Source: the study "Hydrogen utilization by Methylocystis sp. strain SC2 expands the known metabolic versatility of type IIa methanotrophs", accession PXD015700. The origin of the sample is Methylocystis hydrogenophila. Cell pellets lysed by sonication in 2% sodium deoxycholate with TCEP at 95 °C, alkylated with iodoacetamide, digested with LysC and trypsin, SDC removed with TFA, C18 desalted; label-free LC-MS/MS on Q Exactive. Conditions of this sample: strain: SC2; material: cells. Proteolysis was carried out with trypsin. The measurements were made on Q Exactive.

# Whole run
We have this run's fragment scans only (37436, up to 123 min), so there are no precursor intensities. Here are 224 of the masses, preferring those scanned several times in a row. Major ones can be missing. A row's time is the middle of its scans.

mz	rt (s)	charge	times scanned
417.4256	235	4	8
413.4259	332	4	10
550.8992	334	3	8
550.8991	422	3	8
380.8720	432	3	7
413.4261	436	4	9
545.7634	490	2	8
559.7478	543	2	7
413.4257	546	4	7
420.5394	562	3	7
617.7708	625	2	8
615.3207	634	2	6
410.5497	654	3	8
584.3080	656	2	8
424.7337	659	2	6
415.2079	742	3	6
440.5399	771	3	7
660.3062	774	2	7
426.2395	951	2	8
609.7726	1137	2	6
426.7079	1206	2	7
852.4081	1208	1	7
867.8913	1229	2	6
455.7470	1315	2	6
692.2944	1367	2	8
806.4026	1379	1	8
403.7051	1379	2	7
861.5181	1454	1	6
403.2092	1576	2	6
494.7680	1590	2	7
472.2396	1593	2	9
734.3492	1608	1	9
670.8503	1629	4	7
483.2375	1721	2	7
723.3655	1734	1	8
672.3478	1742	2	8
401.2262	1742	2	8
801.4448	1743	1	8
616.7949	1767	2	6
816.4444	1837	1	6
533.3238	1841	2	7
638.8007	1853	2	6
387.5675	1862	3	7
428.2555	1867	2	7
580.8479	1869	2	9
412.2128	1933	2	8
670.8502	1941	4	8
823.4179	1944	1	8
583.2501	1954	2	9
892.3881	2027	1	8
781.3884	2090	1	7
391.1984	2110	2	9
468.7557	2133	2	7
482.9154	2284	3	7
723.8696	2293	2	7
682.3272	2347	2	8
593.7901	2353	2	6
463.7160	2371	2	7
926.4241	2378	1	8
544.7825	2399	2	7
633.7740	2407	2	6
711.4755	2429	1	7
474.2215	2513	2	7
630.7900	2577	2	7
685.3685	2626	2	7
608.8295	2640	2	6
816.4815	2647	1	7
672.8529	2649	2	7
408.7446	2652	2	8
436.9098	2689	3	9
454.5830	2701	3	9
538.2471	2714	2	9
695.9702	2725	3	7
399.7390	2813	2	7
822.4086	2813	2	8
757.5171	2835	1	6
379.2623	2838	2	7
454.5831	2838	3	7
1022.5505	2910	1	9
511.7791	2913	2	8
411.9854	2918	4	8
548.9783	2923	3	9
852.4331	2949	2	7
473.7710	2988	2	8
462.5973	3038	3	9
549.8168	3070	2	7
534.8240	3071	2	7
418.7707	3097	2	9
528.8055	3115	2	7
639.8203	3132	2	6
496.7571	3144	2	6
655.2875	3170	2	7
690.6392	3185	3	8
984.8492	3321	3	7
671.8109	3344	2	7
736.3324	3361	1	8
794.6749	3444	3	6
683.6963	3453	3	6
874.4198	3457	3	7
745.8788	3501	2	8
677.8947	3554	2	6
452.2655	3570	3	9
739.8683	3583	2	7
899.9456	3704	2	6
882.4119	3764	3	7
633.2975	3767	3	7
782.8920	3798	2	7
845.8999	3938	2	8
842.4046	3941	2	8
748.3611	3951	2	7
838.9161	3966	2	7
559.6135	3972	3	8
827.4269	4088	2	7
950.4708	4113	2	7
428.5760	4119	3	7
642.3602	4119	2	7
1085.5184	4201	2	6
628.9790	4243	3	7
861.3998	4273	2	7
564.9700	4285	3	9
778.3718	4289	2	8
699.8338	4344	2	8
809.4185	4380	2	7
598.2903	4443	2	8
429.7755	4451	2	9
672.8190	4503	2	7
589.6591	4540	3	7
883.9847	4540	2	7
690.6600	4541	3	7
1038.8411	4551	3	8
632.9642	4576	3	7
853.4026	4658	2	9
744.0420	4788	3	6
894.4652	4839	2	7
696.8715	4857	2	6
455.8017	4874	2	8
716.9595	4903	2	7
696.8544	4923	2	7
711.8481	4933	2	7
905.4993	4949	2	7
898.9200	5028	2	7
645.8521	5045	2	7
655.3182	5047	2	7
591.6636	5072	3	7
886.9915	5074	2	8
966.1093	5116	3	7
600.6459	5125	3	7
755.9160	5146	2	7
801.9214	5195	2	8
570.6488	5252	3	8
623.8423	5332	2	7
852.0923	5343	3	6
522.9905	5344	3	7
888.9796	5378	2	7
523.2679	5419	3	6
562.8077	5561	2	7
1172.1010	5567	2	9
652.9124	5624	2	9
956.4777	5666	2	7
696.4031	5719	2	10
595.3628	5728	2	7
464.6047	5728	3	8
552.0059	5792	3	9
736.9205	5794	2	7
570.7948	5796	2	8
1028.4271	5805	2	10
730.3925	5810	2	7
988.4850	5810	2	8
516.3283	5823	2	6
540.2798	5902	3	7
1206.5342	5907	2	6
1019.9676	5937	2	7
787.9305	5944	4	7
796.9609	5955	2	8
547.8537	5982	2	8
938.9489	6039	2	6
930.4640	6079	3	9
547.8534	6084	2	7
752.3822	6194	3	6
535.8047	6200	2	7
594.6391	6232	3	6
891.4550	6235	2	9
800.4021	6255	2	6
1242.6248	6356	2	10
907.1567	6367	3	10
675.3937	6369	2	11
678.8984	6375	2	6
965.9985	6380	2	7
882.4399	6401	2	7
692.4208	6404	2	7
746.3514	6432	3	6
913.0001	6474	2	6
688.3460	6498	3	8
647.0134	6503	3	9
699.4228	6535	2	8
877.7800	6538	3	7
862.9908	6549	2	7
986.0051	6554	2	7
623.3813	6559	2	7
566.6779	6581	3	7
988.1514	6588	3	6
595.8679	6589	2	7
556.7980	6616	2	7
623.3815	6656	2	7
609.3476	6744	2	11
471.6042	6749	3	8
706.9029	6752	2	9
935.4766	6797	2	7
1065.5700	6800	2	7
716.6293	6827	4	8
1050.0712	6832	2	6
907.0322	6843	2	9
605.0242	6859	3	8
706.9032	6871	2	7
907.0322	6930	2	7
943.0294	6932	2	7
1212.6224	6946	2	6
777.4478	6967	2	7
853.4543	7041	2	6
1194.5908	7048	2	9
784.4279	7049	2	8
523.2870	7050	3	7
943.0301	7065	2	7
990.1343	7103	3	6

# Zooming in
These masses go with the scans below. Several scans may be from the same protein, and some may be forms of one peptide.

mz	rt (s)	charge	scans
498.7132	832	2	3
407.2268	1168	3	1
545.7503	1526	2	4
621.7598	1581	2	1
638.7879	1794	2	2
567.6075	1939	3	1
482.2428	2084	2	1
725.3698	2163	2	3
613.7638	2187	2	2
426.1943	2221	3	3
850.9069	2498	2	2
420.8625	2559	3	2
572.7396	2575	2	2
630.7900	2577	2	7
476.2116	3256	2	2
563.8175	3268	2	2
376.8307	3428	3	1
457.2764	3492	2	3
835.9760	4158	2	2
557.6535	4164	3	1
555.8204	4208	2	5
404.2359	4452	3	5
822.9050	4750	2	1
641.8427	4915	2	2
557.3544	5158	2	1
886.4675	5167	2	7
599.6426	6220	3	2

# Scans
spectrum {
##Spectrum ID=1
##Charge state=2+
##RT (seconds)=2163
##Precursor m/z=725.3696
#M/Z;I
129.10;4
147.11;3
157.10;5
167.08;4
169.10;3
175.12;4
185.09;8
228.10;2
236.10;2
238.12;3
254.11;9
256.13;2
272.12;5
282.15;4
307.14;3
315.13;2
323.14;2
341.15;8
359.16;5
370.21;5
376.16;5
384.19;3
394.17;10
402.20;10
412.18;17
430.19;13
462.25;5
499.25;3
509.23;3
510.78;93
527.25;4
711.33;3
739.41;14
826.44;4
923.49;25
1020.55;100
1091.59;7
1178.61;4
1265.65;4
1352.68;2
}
Potential peptides: no confident match

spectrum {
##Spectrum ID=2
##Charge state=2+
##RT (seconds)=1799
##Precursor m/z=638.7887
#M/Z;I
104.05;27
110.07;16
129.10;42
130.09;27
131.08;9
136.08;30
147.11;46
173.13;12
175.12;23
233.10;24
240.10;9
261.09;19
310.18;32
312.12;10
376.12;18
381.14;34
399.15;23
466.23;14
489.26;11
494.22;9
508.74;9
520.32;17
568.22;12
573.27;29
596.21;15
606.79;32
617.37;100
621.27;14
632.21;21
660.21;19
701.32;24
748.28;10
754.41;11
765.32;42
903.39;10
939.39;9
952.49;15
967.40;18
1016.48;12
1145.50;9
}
Potential peptides:
* MEDM(ox)HPPLYK 99%
Ion assignments:
y1: 147.11
y2: 310.18
y4: 520.32
y5: 617.37
y6: 754.41
y8: 1016.48
y8^2+: 508.74
y9^2+: 573.27
b2: 261.09
b3: 376.12
b5: 660.21
b8: 967.40
y1-18: 129.10
y1-17: 130.09
y8-64: 952.49
b5-64: 596.21
a2: 233.10
parent-64^2+: 606.79
imm M: 104.05
imm H: 110.07
imm Y: 136.08

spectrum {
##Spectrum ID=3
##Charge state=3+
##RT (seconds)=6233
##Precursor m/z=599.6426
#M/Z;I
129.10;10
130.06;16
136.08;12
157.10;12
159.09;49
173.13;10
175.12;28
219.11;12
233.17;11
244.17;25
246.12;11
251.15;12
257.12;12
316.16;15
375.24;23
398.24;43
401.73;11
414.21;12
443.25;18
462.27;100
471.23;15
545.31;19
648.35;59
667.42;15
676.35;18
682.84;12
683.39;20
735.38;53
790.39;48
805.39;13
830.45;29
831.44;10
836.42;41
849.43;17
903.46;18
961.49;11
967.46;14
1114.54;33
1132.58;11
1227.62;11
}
Potential peptides:
* VGLYHLFMTSWSSIR 99%
Ion assignments:
y1: 175.12
y3: 375.24
y4: 462.27
y5: 648.35
y6: 735.38
y7: 836.42
y8: 967.46
y9: 1114.54
y10: 1227.62
y11^2+: 682.84
y14^2+: 849.43
b2: 157.10
b6: 683.39
b7: 830.45
b8: 961.49
y5-17^2+: 316.16
a2: 129.10
int HL: 251.15
int LYH: 414.21
int GLYH: 471.23
imm Y: 136.08
imm W: 159.09

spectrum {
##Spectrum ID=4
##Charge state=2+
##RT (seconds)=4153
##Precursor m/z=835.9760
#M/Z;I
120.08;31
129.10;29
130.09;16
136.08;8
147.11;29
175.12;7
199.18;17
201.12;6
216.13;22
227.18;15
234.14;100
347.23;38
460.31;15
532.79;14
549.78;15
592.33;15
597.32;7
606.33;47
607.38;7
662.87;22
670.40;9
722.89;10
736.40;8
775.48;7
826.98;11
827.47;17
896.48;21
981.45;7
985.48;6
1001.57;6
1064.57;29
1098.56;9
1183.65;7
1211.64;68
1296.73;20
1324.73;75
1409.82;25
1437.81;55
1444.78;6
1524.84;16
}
Potential peptides:
* LLTGERPEPAFLISK 99%
Ion assignments:
y1: 147.11
y2: 234.14
y3: 347.23
y4: 460.31
y5: 607.38
y7: 775.48
y9: 1001.57
y13: 1444.78
y13^2+: 722.89
b2: 227.18
b8: 896.48
b10: 1064.57
b10^2+: 532.79
b11: 1211.64
b11^2+: 606.33
b12: 1324.73
b12^2+: 662.87
b13: 1437.81
b14: 1524.84
y1-18: 129.10
y1-17: 130.09
y2-18: 216.13
b11-18^2+: 597.32
a2: 199.18
a11: 1183.65
a12: 1296.73
a13: 1409.82
parent-18^2+: 826.98
parent-17^2+: 827.47
int IS: 201.12
imm F: 120.08

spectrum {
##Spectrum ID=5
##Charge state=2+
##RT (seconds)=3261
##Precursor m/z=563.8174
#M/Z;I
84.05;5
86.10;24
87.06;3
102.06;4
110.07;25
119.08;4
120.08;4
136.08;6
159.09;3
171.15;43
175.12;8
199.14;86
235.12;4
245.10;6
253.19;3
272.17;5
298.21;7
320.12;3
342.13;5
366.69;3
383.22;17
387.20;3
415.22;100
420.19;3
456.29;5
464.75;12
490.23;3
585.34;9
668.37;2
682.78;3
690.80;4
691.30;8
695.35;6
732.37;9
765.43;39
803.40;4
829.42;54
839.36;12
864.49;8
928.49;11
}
Potential peptides:
* VVVPM(ox)EALPR 99%
Ion assignments:
y1: 175.12
y2: 272.17
y4: 456.29
y5: 585.34
y6: 732.37
y6^2+: 366.69
y7: 829.42
y7^2+: 415.22
y8: 928.49
y8^2+: 464.75
b2: 199.14
b3: 298.21
y6-64: 668.37
y7-64: 765.43
y7-64^2+: 383.22
y8-64: 864.49
a2: 171.15
int PM(ox): 245.10
imm E-18: 84.05
imm L/I: 86.10
imm E: 102.06

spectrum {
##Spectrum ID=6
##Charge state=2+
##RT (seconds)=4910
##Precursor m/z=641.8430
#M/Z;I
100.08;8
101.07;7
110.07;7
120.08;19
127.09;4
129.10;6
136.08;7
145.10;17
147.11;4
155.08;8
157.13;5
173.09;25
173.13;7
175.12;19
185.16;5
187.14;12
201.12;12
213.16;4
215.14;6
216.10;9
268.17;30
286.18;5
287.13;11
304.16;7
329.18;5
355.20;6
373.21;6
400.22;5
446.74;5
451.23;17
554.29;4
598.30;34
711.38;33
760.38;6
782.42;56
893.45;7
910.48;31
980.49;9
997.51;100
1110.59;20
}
Potential peptides:
* ATISQALFFER 99%
Ion assignments:
y1: 175.12
y2: 304.16
y3: 451.23
y4: 598.30
y5: 711.38
y6: 782.42
y7: 910.48
y8: 997.51
y9: 1110.59
b2: 173.09
b3: 286.18
b4: 373.21
y2-17: 287.13
y7-17: 893.45
y7-18^2+: 446.74
y8-17: 980.49
b2-18: 155.08
b3-18: 268.17
b4-18: 355.20
b6-18: 554.29
a2: 145.10
int IS-28: 173.13
int TI-28: 187.14
int IS: 201.12
int TI: 215.14
int SQ: 216.10
int ISQ: 329.18
int ISQA: 400.22
imm Q: 101.07
imm F: 120.08

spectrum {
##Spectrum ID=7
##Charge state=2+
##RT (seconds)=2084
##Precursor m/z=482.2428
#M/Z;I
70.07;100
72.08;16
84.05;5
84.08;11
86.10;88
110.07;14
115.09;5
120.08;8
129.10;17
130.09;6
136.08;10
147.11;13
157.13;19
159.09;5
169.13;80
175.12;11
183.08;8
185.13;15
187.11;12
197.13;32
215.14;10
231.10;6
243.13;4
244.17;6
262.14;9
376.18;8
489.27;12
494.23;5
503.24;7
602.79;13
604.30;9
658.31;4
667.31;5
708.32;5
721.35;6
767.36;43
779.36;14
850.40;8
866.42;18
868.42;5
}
Potential peptides:
* PVYDLNDK 99%
Ion assignments:
y1: 147.11
y2: 262.14
y3: 376.18
y4: 489.27
y5: 604.30
y6: 767.36
y7: 866.42
b2: 197.13
y1-18: 129.10
y1-17: 130.09
a2: 169.13
imm P: 70.07
imm V: 72.08
imm K-17: 84.08
imm L/I: 86.10
imm Y: 136.08

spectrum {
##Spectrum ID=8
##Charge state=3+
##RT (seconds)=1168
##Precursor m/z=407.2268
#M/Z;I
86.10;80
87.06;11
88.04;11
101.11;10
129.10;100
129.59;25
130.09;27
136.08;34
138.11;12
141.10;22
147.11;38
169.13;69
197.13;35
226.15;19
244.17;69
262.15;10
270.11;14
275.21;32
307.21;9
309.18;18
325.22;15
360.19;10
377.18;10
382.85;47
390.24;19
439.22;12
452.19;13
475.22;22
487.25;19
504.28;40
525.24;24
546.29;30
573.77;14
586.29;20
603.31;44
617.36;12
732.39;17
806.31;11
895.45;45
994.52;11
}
Potential peptides:
* KPVYDLNDKK 99%
Ion assignments:
y1: 147.11
y2: 275.21
y2^2+: 138.11
y3: 390.24
y4: 504.28
y5: 617.36
y5^2+: 309.18
y6: 732.39
y7: 895.45
y8: 994.52
y9^2+: 546.29
b2: 226.15
b3: 325.22
b5: 603.31
y1-18: 129.10
y1-17: 130.09
y2-17^2+: 129.59
y4-17: 487.25
b3-18: 307.21
b5-17: 586.29
a1: 101.11
int PV-28: 169.13
int PV: 197.13
int PVY: 360.19
int PVYD: 475.22
imm L/I: 86.10
imm N: 87.06
imm D: 88.04
imm Y: 136.08

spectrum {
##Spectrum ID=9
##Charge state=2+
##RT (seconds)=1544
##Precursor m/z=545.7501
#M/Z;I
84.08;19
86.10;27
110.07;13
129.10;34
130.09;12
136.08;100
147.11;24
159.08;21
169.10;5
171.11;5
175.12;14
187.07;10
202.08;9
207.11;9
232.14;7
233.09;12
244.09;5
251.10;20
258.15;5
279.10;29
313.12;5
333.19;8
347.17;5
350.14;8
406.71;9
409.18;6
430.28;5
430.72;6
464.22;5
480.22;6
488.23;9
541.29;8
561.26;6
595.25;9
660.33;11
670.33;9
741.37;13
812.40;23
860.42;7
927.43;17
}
Potential peptides:
* YDAAEHAWK 99%
Ion assignments:
y1: 147.11
y2: 333.19
y4: 541.29
y5: 670.33
y6: 741.37
y7: 812.40
y7^2+: 406.71
y8: 927.43
y8^2+: 464.22
b2: 279.10
b3: 350.14
y1-18: 129.10
y1-17: 130.09
a2: 251.10
int DA-28: 159.08
int DA: 187.07
int AAEH: 409.18
imm K-17: 84.08
imm H: 110.07
imm Y: 136.08

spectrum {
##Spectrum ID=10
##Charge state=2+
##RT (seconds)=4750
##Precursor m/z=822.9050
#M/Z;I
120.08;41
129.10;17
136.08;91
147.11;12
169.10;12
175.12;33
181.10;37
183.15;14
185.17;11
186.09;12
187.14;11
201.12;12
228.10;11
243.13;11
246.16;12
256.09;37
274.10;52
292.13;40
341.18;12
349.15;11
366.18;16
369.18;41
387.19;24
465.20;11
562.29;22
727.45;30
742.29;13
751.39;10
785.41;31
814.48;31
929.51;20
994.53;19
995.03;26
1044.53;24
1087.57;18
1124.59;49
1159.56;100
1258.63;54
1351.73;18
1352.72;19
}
Potential peptides:
* DGTLVDDDSPASLLAR 99%
Ion assignments:
y1: 175.12
y2: 246.16
y7: 727.45
y8: 814.48
y9: 929.51
y10: 1044.53
y11: 1159.56
y12: 1258.63
b3: 274.10
b4: 387.19
b3-18: 256.09
b4-18: 369.18
int PA: 169.10
int SL: 201.12

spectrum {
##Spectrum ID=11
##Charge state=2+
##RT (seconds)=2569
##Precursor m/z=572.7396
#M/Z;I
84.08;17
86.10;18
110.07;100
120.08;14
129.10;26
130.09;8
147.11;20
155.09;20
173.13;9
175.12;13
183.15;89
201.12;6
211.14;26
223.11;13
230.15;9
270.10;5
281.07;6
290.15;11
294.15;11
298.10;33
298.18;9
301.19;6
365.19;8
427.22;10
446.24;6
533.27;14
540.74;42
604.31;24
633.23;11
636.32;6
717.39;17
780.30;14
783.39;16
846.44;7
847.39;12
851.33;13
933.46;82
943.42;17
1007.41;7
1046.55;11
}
Potential peptides:
* HC(cam)FGMFAM(ox)K 99%
Ion assignments:
y1: 147.11
y2: 294.15
y3: 365.19
y7: 847.39
y8: 1007.41
b2: 298.10
b5: 633.23
b6: 780.30
b7: 851.33
y1-18: 129.10
y1-17: 130.09
y2-64: 230.15
y3-64: 301.19
y6-64: 636.32
y7-64: 783.39
y8-64: 943.42
a2: 270.10
parent-64^2+: 540.74
imm K-17: 84.08
imm H: 110.07
imm F: 120.08

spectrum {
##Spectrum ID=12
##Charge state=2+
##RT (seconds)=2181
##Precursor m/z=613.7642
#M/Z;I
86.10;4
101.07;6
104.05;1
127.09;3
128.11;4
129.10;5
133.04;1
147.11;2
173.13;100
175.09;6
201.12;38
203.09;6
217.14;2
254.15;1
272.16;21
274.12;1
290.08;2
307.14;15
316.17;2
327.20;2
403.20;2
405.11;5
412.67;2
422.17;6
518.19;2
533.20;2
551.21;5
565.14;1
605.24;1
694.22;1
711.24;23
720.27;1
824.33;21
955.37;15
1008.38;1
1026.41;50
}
Potential peptides:
* TVAMIC(cam)EDC(cam)K 99%
Ion assignments:
y1: 147.11
y2: 307.14
y3: 422.17
y4: 551.21
y5: 711.24
y6: 824.33
y6^2+: 412.67
y7: 955.37
y8: 1026.41
b2: 201.12
b3: 272.16
b4: 403.20
y1-18: 129.10
y4-18: 533.20
y5-17: 694.22
b3-18: 254.15
a2: 173.13
int AM-28: 175.09
int AM: 203.09
int IC(cam): 274.12
int C(cam)E: 290.08
int AMI: 316.17
int C(cam)ED: 405.11
int IC(cam)ED: 518.19
int C(cam)EDC(cam): 565.14
imm L/I: 86.10
imm M: 104.05
imm C(cam): 133.04

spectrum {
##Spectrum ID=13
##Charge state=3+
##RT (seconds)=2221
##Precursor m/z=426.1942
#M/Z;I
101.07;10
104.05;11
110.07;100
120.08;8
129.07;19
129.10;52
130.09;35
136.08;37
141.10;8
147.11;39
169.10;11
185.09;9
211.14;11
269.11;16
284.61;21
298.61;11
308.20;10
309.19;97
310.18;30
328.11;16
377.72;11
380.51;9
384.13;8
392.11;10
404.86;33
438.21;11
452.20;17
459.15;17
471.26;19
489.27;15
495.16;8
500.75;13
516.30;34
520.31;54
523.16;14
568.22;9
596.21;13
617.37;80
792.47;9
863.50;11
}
The same neutral mass as scan 2, at another charge, but 7 min later. A modification may sit on another residue here, which would move the fragments between the two sites. The peaks in common include scan 2's y1, y2, y4 and y5.
Potential peptides:
* M(ox)EDMHPPLYK 99%
Ion assignments:
y1: 147.11
y2: 310.18
y4: 520.31
y5: 617.37
y5^2+: 309.19
y6^2+: 377.72
y8^2+: 500.75
b3: 392.11
y1-18: 129.10
y1-17: 130.09
b3-64: 328.11
b4-64: 459.15
b5-64: 596.21
parent-64^3+: 404.86
int PL: 211.14
int MH: 269.11
int PPL: 308.20
int DMH: 384.13
int PPLY: 471.26
imm M: 104.05
imm H: 110.07
imm Y: 136.08

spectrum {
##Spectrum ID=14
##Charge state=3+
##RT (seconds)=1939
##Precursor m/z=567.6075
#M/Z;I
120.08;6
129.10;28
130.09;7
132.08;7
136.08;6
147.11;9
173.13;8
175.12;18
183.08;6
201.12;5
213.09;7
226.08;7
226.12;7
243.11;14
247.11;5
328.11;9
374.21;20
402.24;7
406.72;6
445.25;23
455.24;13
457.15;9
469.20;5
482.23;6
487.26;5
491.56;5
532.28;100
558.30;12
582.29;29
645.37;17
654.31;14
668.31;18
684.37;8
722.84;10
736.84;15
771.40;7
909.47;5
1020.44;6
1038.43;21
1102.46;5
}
Potential peptides:
* LNTEAAPDDEISAAQR 90%
Ion assignments:
y1: 175.12
y3: 374.21
y4: 445.25
y5: 532.28
y6: 645.37
b6-18: 582.29
b10-18: 1038.43
int IS-28: 173.13
int IS: 201.12
int PD: 213.09
int PDD: 328.11
int PDDE: 457.15

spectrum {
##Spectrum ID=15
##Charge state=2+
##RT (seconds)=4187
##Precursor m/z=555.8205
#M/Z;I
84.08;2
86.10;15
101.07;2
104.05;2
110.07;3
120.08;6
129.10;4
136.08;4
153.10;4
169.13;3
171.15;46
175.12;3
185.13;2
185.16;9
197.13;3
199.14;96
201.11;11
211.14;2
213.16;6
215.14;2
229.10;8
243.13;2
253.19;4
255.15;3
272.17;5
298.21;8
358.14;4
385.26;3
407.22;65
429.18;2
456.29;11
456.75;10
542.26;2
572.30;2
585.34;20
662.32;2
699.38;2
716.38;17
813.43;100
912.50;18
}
Relative to scan 5, this peptide measures about 15.99 Da lighter. Shared peaks include scan 5's b2, b3, y1, y2, y4 and y5. Moved by the same mass, divided by the ion's charge: scan 5's y6 to 716.38, y7 to 813.43, y7^2+ to 407.22, y8 to 912.50, y8^2+ to 456.75.
Potential peptides:
* VVVPMEALPR 99%
Ion assignments:
y1: 175.12
y2: 272.17
y3: 385.26
y4: 456.29
y5: 585.34
y6: 716.38
y7: 813.43
y7^2+: 407.22
y8: 912.50
y8^2+: 456.75
b2: 199.14
b3: 298.21
y2-17: 255.15
a2: 171.15
int VP-28: 169.13
int AL: 185.13
int VP: 197.13
int PM-28: 201.11
int LP: 211.14
int PM: 229.10
int PME: 358.14
int PMEA: 429.18
int PMEAL: 542.26
imm L/I: 86.10
imm M: 104.05

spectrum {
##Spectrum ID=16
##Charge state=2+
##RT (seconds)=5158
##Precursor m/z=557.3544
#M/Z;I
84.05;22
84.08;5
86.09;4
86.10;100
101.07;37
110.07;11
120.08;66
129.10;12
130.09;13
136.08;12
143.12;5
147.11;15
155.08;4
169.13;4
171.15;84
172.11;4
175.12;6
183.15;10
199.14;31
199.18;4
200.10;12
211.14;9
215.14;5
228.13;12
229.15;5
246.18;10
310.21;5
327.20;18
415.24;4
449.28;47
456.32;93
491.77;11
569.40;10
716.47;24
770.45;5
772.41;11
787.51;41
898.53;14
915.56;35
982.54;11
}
Potential peptides:
* VVQAFLPVIK 98%
Ion assignments:
y1: 147.11
y4: 456.32
y5: 569.40
y6: 716.47
y7: 787.51
y8: 915.56
b2: 199.14
b3: 327.20
y1-18: 129.10
y1-17: 130.09
a2: 171.15
int QA-28: 172.11
int LP-28: 183.15
int QA: 200.10
int LP: 211.14
int VQ: 228.13
int LPV: 310.21
imm Q-17: 84.05
imm K-17: 84.08
imm L/I: 86.10
imm Q: 101.07
imm F: 120.08

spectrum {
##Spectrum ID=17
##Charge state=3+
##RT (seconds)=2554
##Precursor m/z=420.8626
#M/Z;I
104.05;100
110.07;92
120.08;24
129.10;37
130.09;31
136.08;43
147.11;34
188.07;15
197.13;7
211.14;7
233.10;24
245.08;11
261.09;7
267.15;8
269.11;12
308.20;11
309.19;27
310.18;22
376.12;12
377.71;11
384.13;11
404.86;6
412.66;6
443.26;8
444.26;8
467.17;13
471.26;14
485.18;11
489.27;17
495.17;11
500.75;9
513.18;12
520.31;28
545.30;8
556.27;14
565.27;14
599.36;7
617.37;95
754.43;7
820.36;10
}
Relative to scan 13, this peptide measures about 15.99 Da lighter. The peaks in common include scan 13's y1, y2, y4, y5, y5^2+, y6^2+ and y8^2+. Moved by the same mass: that scan's b3 to 376.12.
Potential peptides:
* MEDMHPPLYK 99%
Ion assignments:
y1: 147.11
y2: 310.18
y4: 520.31
y5: 617.37
y5^2+: 309.19
y6: 754.43
y6^2+: 377.71
y8^2+: 500.75
y9^2+: 565.27
b2: 261.09
b3: 376.12
y1-18: 129.10
y1-17: 130.09
y9-18^2+: 556.27
a2: 233.10
int PL: 211.14
int ED: 245.08
int MH: 269.11
int PPL: 308.20
int DMH: 384.13
int PPLY: 471.26
int EDMH: 513.18
imm M: 104.05
imm H: 110.07
imm Y: 136.08

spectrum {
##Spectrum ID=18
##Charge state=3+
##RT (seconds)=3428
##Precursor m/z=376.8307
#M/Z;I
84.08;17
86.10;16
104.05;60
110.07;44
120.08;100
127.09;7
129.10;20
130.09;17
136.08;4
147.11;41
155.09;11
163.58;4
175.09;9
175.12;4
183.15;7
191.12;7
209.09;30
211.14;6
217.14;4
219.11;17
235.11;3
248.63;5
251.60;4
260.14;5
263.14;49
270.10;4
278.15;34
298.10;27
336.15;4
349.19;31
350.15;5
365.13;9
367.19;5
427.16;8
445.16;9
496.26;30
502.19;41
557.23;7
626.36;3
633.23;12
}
Relative to scan 11, the neutral mass is about 15.99 Da lighter. Recurring here: scan 11's b2, b5 and y1. Shifted by that mass: that scan's y2 to 278.15, y3 to 349.19.
Potential peptides:
* HC(cam)FGMFAMK 99%
Ion assignments:
y1: 147.11
y2: 278.15
y3: 349.19
y4: 496.26
y4^2+: 248.63
b2: 298.10
b3: 445.16
b4: 502.19
b4^2+: 251.60
b5: 633.23
y1-18: 129.10
y1-17: 130.09
y2-18: 260.14
b3-18: 427.16
a2: 270.10
int FA-28: 191.12
int FA: 219.11
int MFA: 350.15
int C(cam)FG: 365.13
imm K-17: 84.08
imm M: 104.05
imm H: 110.07
imm F: 120.08

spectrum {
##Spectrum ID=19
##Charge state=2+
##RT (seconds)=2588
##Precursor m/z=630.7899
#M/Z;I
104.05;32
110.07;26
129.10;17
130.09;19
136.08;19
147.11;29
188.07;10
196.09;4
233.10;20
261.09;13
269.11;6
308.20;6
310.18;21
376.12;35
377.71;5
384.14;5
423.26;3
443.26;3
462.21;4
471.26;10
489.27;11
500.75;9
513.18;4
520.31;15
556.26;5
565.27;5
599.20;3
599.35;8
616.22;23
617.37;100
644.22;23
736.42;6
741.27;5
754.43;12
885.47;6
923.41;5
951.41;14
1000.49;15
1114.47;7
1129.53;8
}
Same neutral mass as scan 17, in a different charge state. The peaks in common include scan 17's y1, y2, y4, y5, y6, y6^2+, y8^2+ and y9^2+.
Potential peptides:
* MEDMHPPLYK 99%
Ion assignments:
y1: 147.11
y2: 310.18
y3: 423.26
y4: 520.31
y5: 617.37
y6: 754.43
y6^2+: 377.71
y7: 885.47
y8: 1000.49
y8^2+: 500.75
y9: 1129.53
y9^2+: 565.27
b2: 261.09
b3: 376.12
b5: 644.22
b6: 741.27
b8: 951.41
b9: 1114.47
y1-18: 129.10
y1-17: 130.09
y9-18^2+: 556.26
a2: 233.10
a5: 616.22
a8: 923.41
int MH: 269.11
int PPL: 308.20
int DMH: 384.14
int PPLY: 471.26
int EDMH: 513.18
imm M: 104.05
imm H: 110.07
imm Y: 136.08

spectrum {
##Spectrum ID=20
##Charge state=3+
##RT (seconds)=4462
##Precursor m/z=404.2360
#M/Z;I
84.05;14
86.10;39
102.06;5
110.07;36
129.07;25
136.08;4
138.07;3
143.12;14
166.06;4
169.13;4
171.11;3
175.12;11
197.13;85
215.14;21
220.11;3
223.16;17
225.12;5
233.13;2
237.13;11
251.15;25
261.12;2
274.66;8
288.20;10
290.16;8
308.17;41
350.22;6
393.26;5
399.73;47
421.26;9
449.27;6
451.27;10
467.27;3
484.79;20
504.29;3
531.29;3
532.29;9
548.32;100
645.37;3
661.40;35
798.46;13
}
Potential peptides:
* EIAVHLPYLR 99%
Ion assignments:
y1: 175.12
y2: 288.20
y3: 451.27
y4: 548.32
y4^2+: 274.66
y5: 661.40
y6: 798.46
y6^2+: 399.73
y7^2+: 449.27
y8^2+: 484.79
y4-17: 531.29
b2-18: 225.12
b5-18: 532.29
b6-18: 645.37
a1: 102.06
a2: 215.14
int AV-28: 143.12
int AV: 171.11
int HL-28: 223.16
int PY-28: 233.13
int VH: 237.13
int HL: 251.15
int PY: 261.12
int AVH: 308.17
int VHL: 350.22
int IAVH: 421.26
imm E-18: 84.05
imm L/I: 86.10
imm H: 110.07
imm Y: 136.08

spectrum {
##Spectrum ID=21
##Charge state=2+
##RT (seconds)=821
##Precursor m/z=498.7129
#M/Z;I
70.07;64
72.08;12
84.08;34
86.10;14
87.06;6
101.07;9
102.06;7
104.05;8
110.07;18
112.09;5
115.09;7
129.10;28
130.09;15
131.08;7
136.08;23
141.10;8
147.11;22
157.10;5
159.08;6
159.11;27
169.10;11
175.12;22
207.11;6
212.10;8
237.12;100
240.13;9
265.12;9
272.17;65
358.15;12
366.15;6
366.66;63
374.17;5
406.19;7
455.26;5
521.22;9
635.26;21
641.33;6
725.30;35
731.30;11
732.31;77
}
Potential peptides:
* TYPNDC(cam)AR 99%
Ion assignments:
y1: 175.12
y3: 406.19
y4: 521.22
y5: 635.26
y6: 732.31
y6^2+: 366.66
b2: 265.12
y6-17^2+: 358.15
a2: 237.12
int PN: 212.10
imm P: 70.07
imm N: 87.06
imm R-17: 112.09
imm Y: 136.08

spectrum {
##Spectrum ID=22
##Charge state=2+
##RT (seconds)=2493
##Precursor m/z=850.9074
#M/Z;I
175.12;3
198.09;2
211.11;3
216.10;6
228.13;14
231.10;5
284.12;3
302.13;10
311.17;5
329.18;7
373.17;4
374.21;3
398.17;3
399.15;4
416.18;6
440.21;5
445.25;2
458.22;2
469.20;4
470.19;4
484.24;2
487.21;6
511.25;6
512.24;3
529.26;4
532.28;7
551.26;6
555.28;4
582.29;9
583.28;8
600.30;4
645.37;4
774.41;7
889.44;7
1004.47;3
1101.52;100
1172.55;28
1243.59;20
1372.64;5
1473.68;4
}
The same neutral mass as scan 14, at another charge, but 9 min later. Shared peaks include scan 14's y1, y3, y4, y5 and y6.
Potential peptides:
* LNTEAAPDDEISAAQR 99%
Ion assignments:
y1: 175.12
y3: 374.21
y4: 445.25
y5: 532.28
y6: 645.37
y7: 774.41
y8: 889.44
y9: 1004.47
y10: 1101.52
y10^2+: 551.26
y11: 1172.55
y12: 1243.59
y13: 1372.64
y14: 1473.68
b2: 228.13
b3: 329.18
b5: 529.26
b6: 600.30
b2-17: 211.11
b3-18: 311.17
b4-18: 440.21
b5-18: 511.25
b6-18: 582.29
b6-17: 583.28
int NT-18: 198.09
int NT: 216.10
int TE: 231.10
int APD: 284.12
int TEA: 302.13
int TEAA: 373.17
int APDD: 399.15
int NTEA: 416.18

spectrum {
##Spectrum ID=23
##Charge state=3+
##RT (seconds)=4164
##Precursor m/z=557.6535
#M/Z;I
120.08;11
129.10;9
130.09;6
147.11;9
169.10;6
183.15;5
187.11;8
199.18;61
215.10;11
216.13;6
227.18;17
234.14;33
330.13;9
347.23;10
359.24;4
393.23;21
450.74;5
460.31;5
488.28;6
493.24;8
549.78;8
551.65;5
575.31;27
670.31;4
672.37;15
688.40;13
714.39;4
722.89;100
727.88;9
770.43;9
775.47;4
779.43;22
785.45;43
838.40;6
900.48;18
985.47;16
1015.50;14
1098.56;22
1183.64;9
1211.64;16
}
The same neutral mass as scan 4, at another charge and at about the same time. The peaks in common include scan 4's b2, b11, y1, y2, y3, y4, y7 and y13^2+.
Potential peptides:
* LLTGERPEPAFLISK 99%
Ion assignments:
y1: 147.11
y2: 234.14
y3: 347.23
y4: 460.31
y7: 775.47
y12^2+: 672.37
y13^2+: 722.89
y14^2+: 779.43
b2: 227.18
b11: 1211.64
y1-18: 129.10
y1-17: 130.09
y2-18: 216.13
y14-18^2+: 770.43
a2: 199.18
a11: 1183.64
parent-18^3+: 551.65
int PA: 169.10
imm F: 120.08

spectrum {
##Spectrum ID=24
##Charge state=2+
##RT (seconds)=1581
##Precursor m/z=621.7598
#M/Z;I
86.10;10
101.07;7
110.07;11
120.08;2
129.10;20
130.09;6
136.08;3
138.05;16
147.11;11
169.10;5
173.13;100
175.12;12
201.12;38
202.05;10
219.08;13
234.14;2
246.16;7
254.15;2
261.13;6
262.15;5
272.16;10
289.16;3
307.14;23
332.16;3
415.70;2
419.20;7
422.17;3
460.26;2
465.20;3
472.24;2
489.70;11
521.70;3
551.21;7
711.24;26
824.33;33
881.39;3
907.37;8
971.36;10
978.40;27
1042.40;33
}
Against scan 12, this peptide measures about 15.99 Da heavier. The peaks in common include that scan's b2, b3, y1, y2, y3, y4, y5 and y6. Moved by the same mass: scan 12's b4 to 419.20, y7 to 971.36, y8 to 1042.40.
Potential peptides:
* TVAM(ox)IC(cam)EDC(cam)K 99%
Ion assignments:
y1: 147.11
y2: 307.14
y3: 422.17
y4: 551.21
y5: 711.24
y6: 824.33
y7: 971.36
y8: 1042.40
y8^2+: 521.70
b2: 201.12
b3: 272.16
b4: 419.20
y1-18: 129.10
y1-17: 130.09
y7-64: 907.37
y8-64: 978.40
y8-64^2+: 489.70
b3-18: 254.15
a2: 173.13
int AM(ox): 219.08
int M(ox)I: 261.13
int AM(ox)I: 332.16
imm L/I: 86.10

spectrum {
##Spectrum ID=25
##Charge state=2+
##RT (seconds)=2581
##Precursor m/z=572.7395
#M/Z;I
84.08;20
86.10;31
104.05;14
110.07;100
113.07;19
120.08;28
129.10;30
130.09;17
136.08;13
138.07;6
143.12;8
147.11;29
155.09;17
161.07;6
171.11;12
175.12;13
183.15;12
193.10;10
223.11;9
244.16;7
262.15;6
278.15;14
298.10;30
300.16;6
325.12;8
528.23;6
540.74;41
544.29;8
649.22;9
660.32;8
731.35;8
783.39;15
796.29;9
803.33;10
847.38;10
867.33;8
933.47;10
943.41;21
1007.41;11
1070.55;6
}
Same precursor as scan 11 and at about the same time. A modification may sit on another residue here, which would move the fragments between the two sites. Recurring here: scan 11's b2, y1, y7 and y8.
Potential peptides:
* HC(cam)FGM(ox)FAMK 99%
Ion assignments:
y1: 147.11
y2: 278.15
y7: 847.38
y8: 1007.41
b2: 298.10
b5: 649.22
b5^2+: 325.12
b6: 796.29
b7: 867.33
y1-18: 129.10
y1-17: 130.09
y7-64: 783.39
y8-64: 943.41
b7-64: 803.33
parent-64^2+: 540.74
imm K-17: 84.08
imm M: 104.05
imm H: 110.07
imm F: 120.08

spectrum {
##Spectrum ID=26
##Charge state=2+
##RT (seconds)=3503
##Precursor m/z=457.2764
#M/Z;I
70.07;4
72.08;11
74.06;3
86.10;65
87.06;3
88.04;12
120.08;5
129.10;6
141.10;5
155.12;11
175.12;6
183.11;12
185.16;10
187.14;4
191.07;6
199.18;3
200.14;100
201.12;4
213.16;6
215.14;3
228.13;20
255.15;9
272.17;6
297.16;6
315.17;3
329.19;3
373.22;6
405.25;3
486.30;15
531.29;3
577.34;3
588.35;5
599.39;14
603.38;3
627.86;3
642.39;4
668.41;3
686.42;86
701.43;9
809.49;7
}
Potential peptides:
* NISLLTPR 99%
Ion assignments:
y1: 175.12
y2: 272.17
y3: 373.22
y4: 486.30
y5: 599.39
y6: 686.42
b2: 228.13
b3: 315.17
y2-17: 255.15
y6-18: 668.41
b3-18: 297.16
a1: 87.06
a2: 200.14
int IS-18: 183.11
int LT-28: 187.14
int IS: 201.12
int LT: 215.14
imm P: 70.07
imm T: 74.06
imm L/I: 86.10

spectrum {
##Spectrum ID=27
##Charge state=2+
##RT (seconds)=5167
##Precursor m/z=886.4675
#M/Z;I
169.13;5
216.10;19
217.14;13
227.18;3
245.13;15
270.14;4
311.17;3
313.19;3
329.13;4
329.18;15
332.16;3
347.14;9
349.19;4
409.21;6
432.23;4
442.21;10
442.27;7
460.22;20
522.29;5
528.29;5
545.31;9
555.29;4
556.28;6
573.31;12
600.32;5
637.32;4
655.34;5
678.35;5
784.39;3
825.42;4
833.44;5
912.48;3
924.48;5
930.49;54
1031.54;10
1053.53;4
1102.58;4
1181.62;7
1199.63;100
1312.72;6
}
Potential peptides: none found

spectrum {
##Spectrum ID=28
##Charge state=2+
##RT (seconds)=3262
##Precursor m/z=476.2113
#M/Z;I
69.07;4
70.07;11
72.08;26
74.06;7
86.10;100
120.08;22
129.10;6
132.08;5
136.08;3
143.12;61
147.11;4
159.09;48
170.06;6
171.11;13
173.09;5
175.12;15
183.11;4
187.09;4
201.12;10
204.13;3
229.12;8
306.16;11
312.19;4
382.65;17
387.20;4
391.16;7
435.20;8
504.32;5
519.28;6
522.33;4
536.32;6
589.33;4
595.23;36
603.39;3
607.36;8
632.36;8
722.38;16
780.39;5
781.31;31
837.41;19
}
Potential peptides:
* GLWC(cam)EMR 99%
Ion assignments:
y1: 175.12
y2: 306.16
y3: 435.20
y4: 595.23
y5: 781.31
y5^2+: 391.16
b2: 171.11
y5-17^2+: 382.65
a2: 143.12
imm L/I: 86.10
imm W: 159.09

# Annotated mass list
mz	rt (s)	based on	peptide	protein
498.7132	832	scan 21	TYPNDC(cam)AR	Kazal domain-containing protein (A0A3G8M5F4)
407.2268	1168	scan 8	KPVYDLNDKK	PRC-barrel domain containing protein (A0A3G8M4W6)
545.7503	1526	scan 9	YDAAEHAWK	PRC-barrel domain containing protein (A0A3G8M4W6)
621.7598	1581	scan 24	TVAM(ox)IC(cam)EDC(cam)K	Four-helix bundle copper-binding protein (A0ABX6EQ71)
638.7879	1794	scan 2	MEDM(ox)HPPLYK	Four-helix bundle copper-binding protein (A0ABX6EQ71)
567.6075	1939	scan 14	LNTEAAPDDEISAAQR	Response regulator (A0ABX6EKU5)
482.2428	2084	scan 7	PVYDLNDK	PRC-barrel domain containing protein (A0A3G8M4W6)
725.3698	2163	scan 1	unlabelled	-
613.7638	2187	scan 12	TVAMIC(cam)EDC(cam)K	Four-helix bundle copper-binding protein (A0ABX6EQ71)
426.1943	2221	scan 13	M(ox)EDMHPPLYK	Four-helix bundle copper-binding protein (A0ABX6EQ71)
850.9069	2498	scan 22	LNTEAAPDDEISAAQR	Response regulator (A0ABX6EKU5)
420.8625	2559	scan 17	MEDMHPPLYK	Four-helix bundle copper-binding protein (A0ABX6EQ71)
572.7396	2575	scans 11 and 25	HC(cam)FGMFAM(ox)K	a variant or close relative of Four-helix bundle copper-binding protein (A0ABX6EQ71)
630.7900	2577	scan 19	MEDMHPPLYK	Four-helix bundle copper-binding protein (A0ABX6EQ71)
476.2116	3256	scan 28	GLWC(cam)EMR	Kazal domain-containing protein (A0A3G8M5F4)
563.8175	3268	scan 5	VVVPM(ox)EALPR	PRC-barrel domain containing protein (A0A3G8M4W6)
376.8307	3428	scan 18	HC(cam)FGMFAMK	a variant or close relative of Four-helix bundle copper-binding protein (A0ABX6EQ71)
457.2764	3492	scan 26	NISLLTPR	Response regulator (A0ABX6EKU5)
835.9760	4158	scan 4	LLTGERPEPAFLISK	Response regulator (A0ABX6EKU5)
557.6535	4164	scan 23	LLTGERPEPAFLISK	Response regulator (A0ABX6EKU5)
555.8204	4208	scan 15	VVVPMEALPR	PRC-barrel domain containing protein (A0A3G8M4W6)
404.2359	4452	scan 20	EIAVHLPYLR	Response regulator (A0ABX6EKU5)
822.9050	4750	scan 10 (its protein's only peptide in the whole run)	DGTLVDDDSPASLLAR	ABC transporter ATP-binding protein (A0ABX6EI73) (rests on one peptide)
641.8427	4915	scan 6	ATISQALFFER	Response regulator (A0ABX6EKU5)
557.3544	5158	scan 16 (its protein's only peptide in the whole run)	VVQAFLPVIK	SDR family oxidoreductase (A0ABX6EFG7) (rests on one peptide)
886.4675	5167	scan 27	unlabelled	-
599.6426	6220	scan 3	VGLYHLFMTSWSSIR	Response regulator (A0ABX6EKU5)

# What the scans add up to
- Scans 2, 11, 12, 13, 17, 18, 19, 24 and 25: 3 peptides of Four-helix bundle copper-binding protein (F7D13_15915, A0ABX6EQ71, Methylocystis rosea) or of its close relatives.
- Scans 3, 4, 6, 14, 20, 22, 23 and 26: 6 peptides of Response regulator (F7D13_08380, A0ABX6EKU5, Methylocystis rosea). These scans cover residues 6-15, 54-92, 223-237 and 246-256 of its 262 residues.
- Scans 5, 7, 8, 9 and 15: 4 peptides of PRC-barrel domain containing protein (EHO51_06325, A0A3G8M4W6, Methylocystis rosea). These scans cover residues 32-41, 52-61 and 128-136 of its 138 residues.
- Scans 21 and 28: 2 peptides of Kazal domain-containing protein (EHO51_10900, A0A3G8M5F4, Methylocystis rosea). These scans cover residues 49-55 and 89-96 of its 113 residues.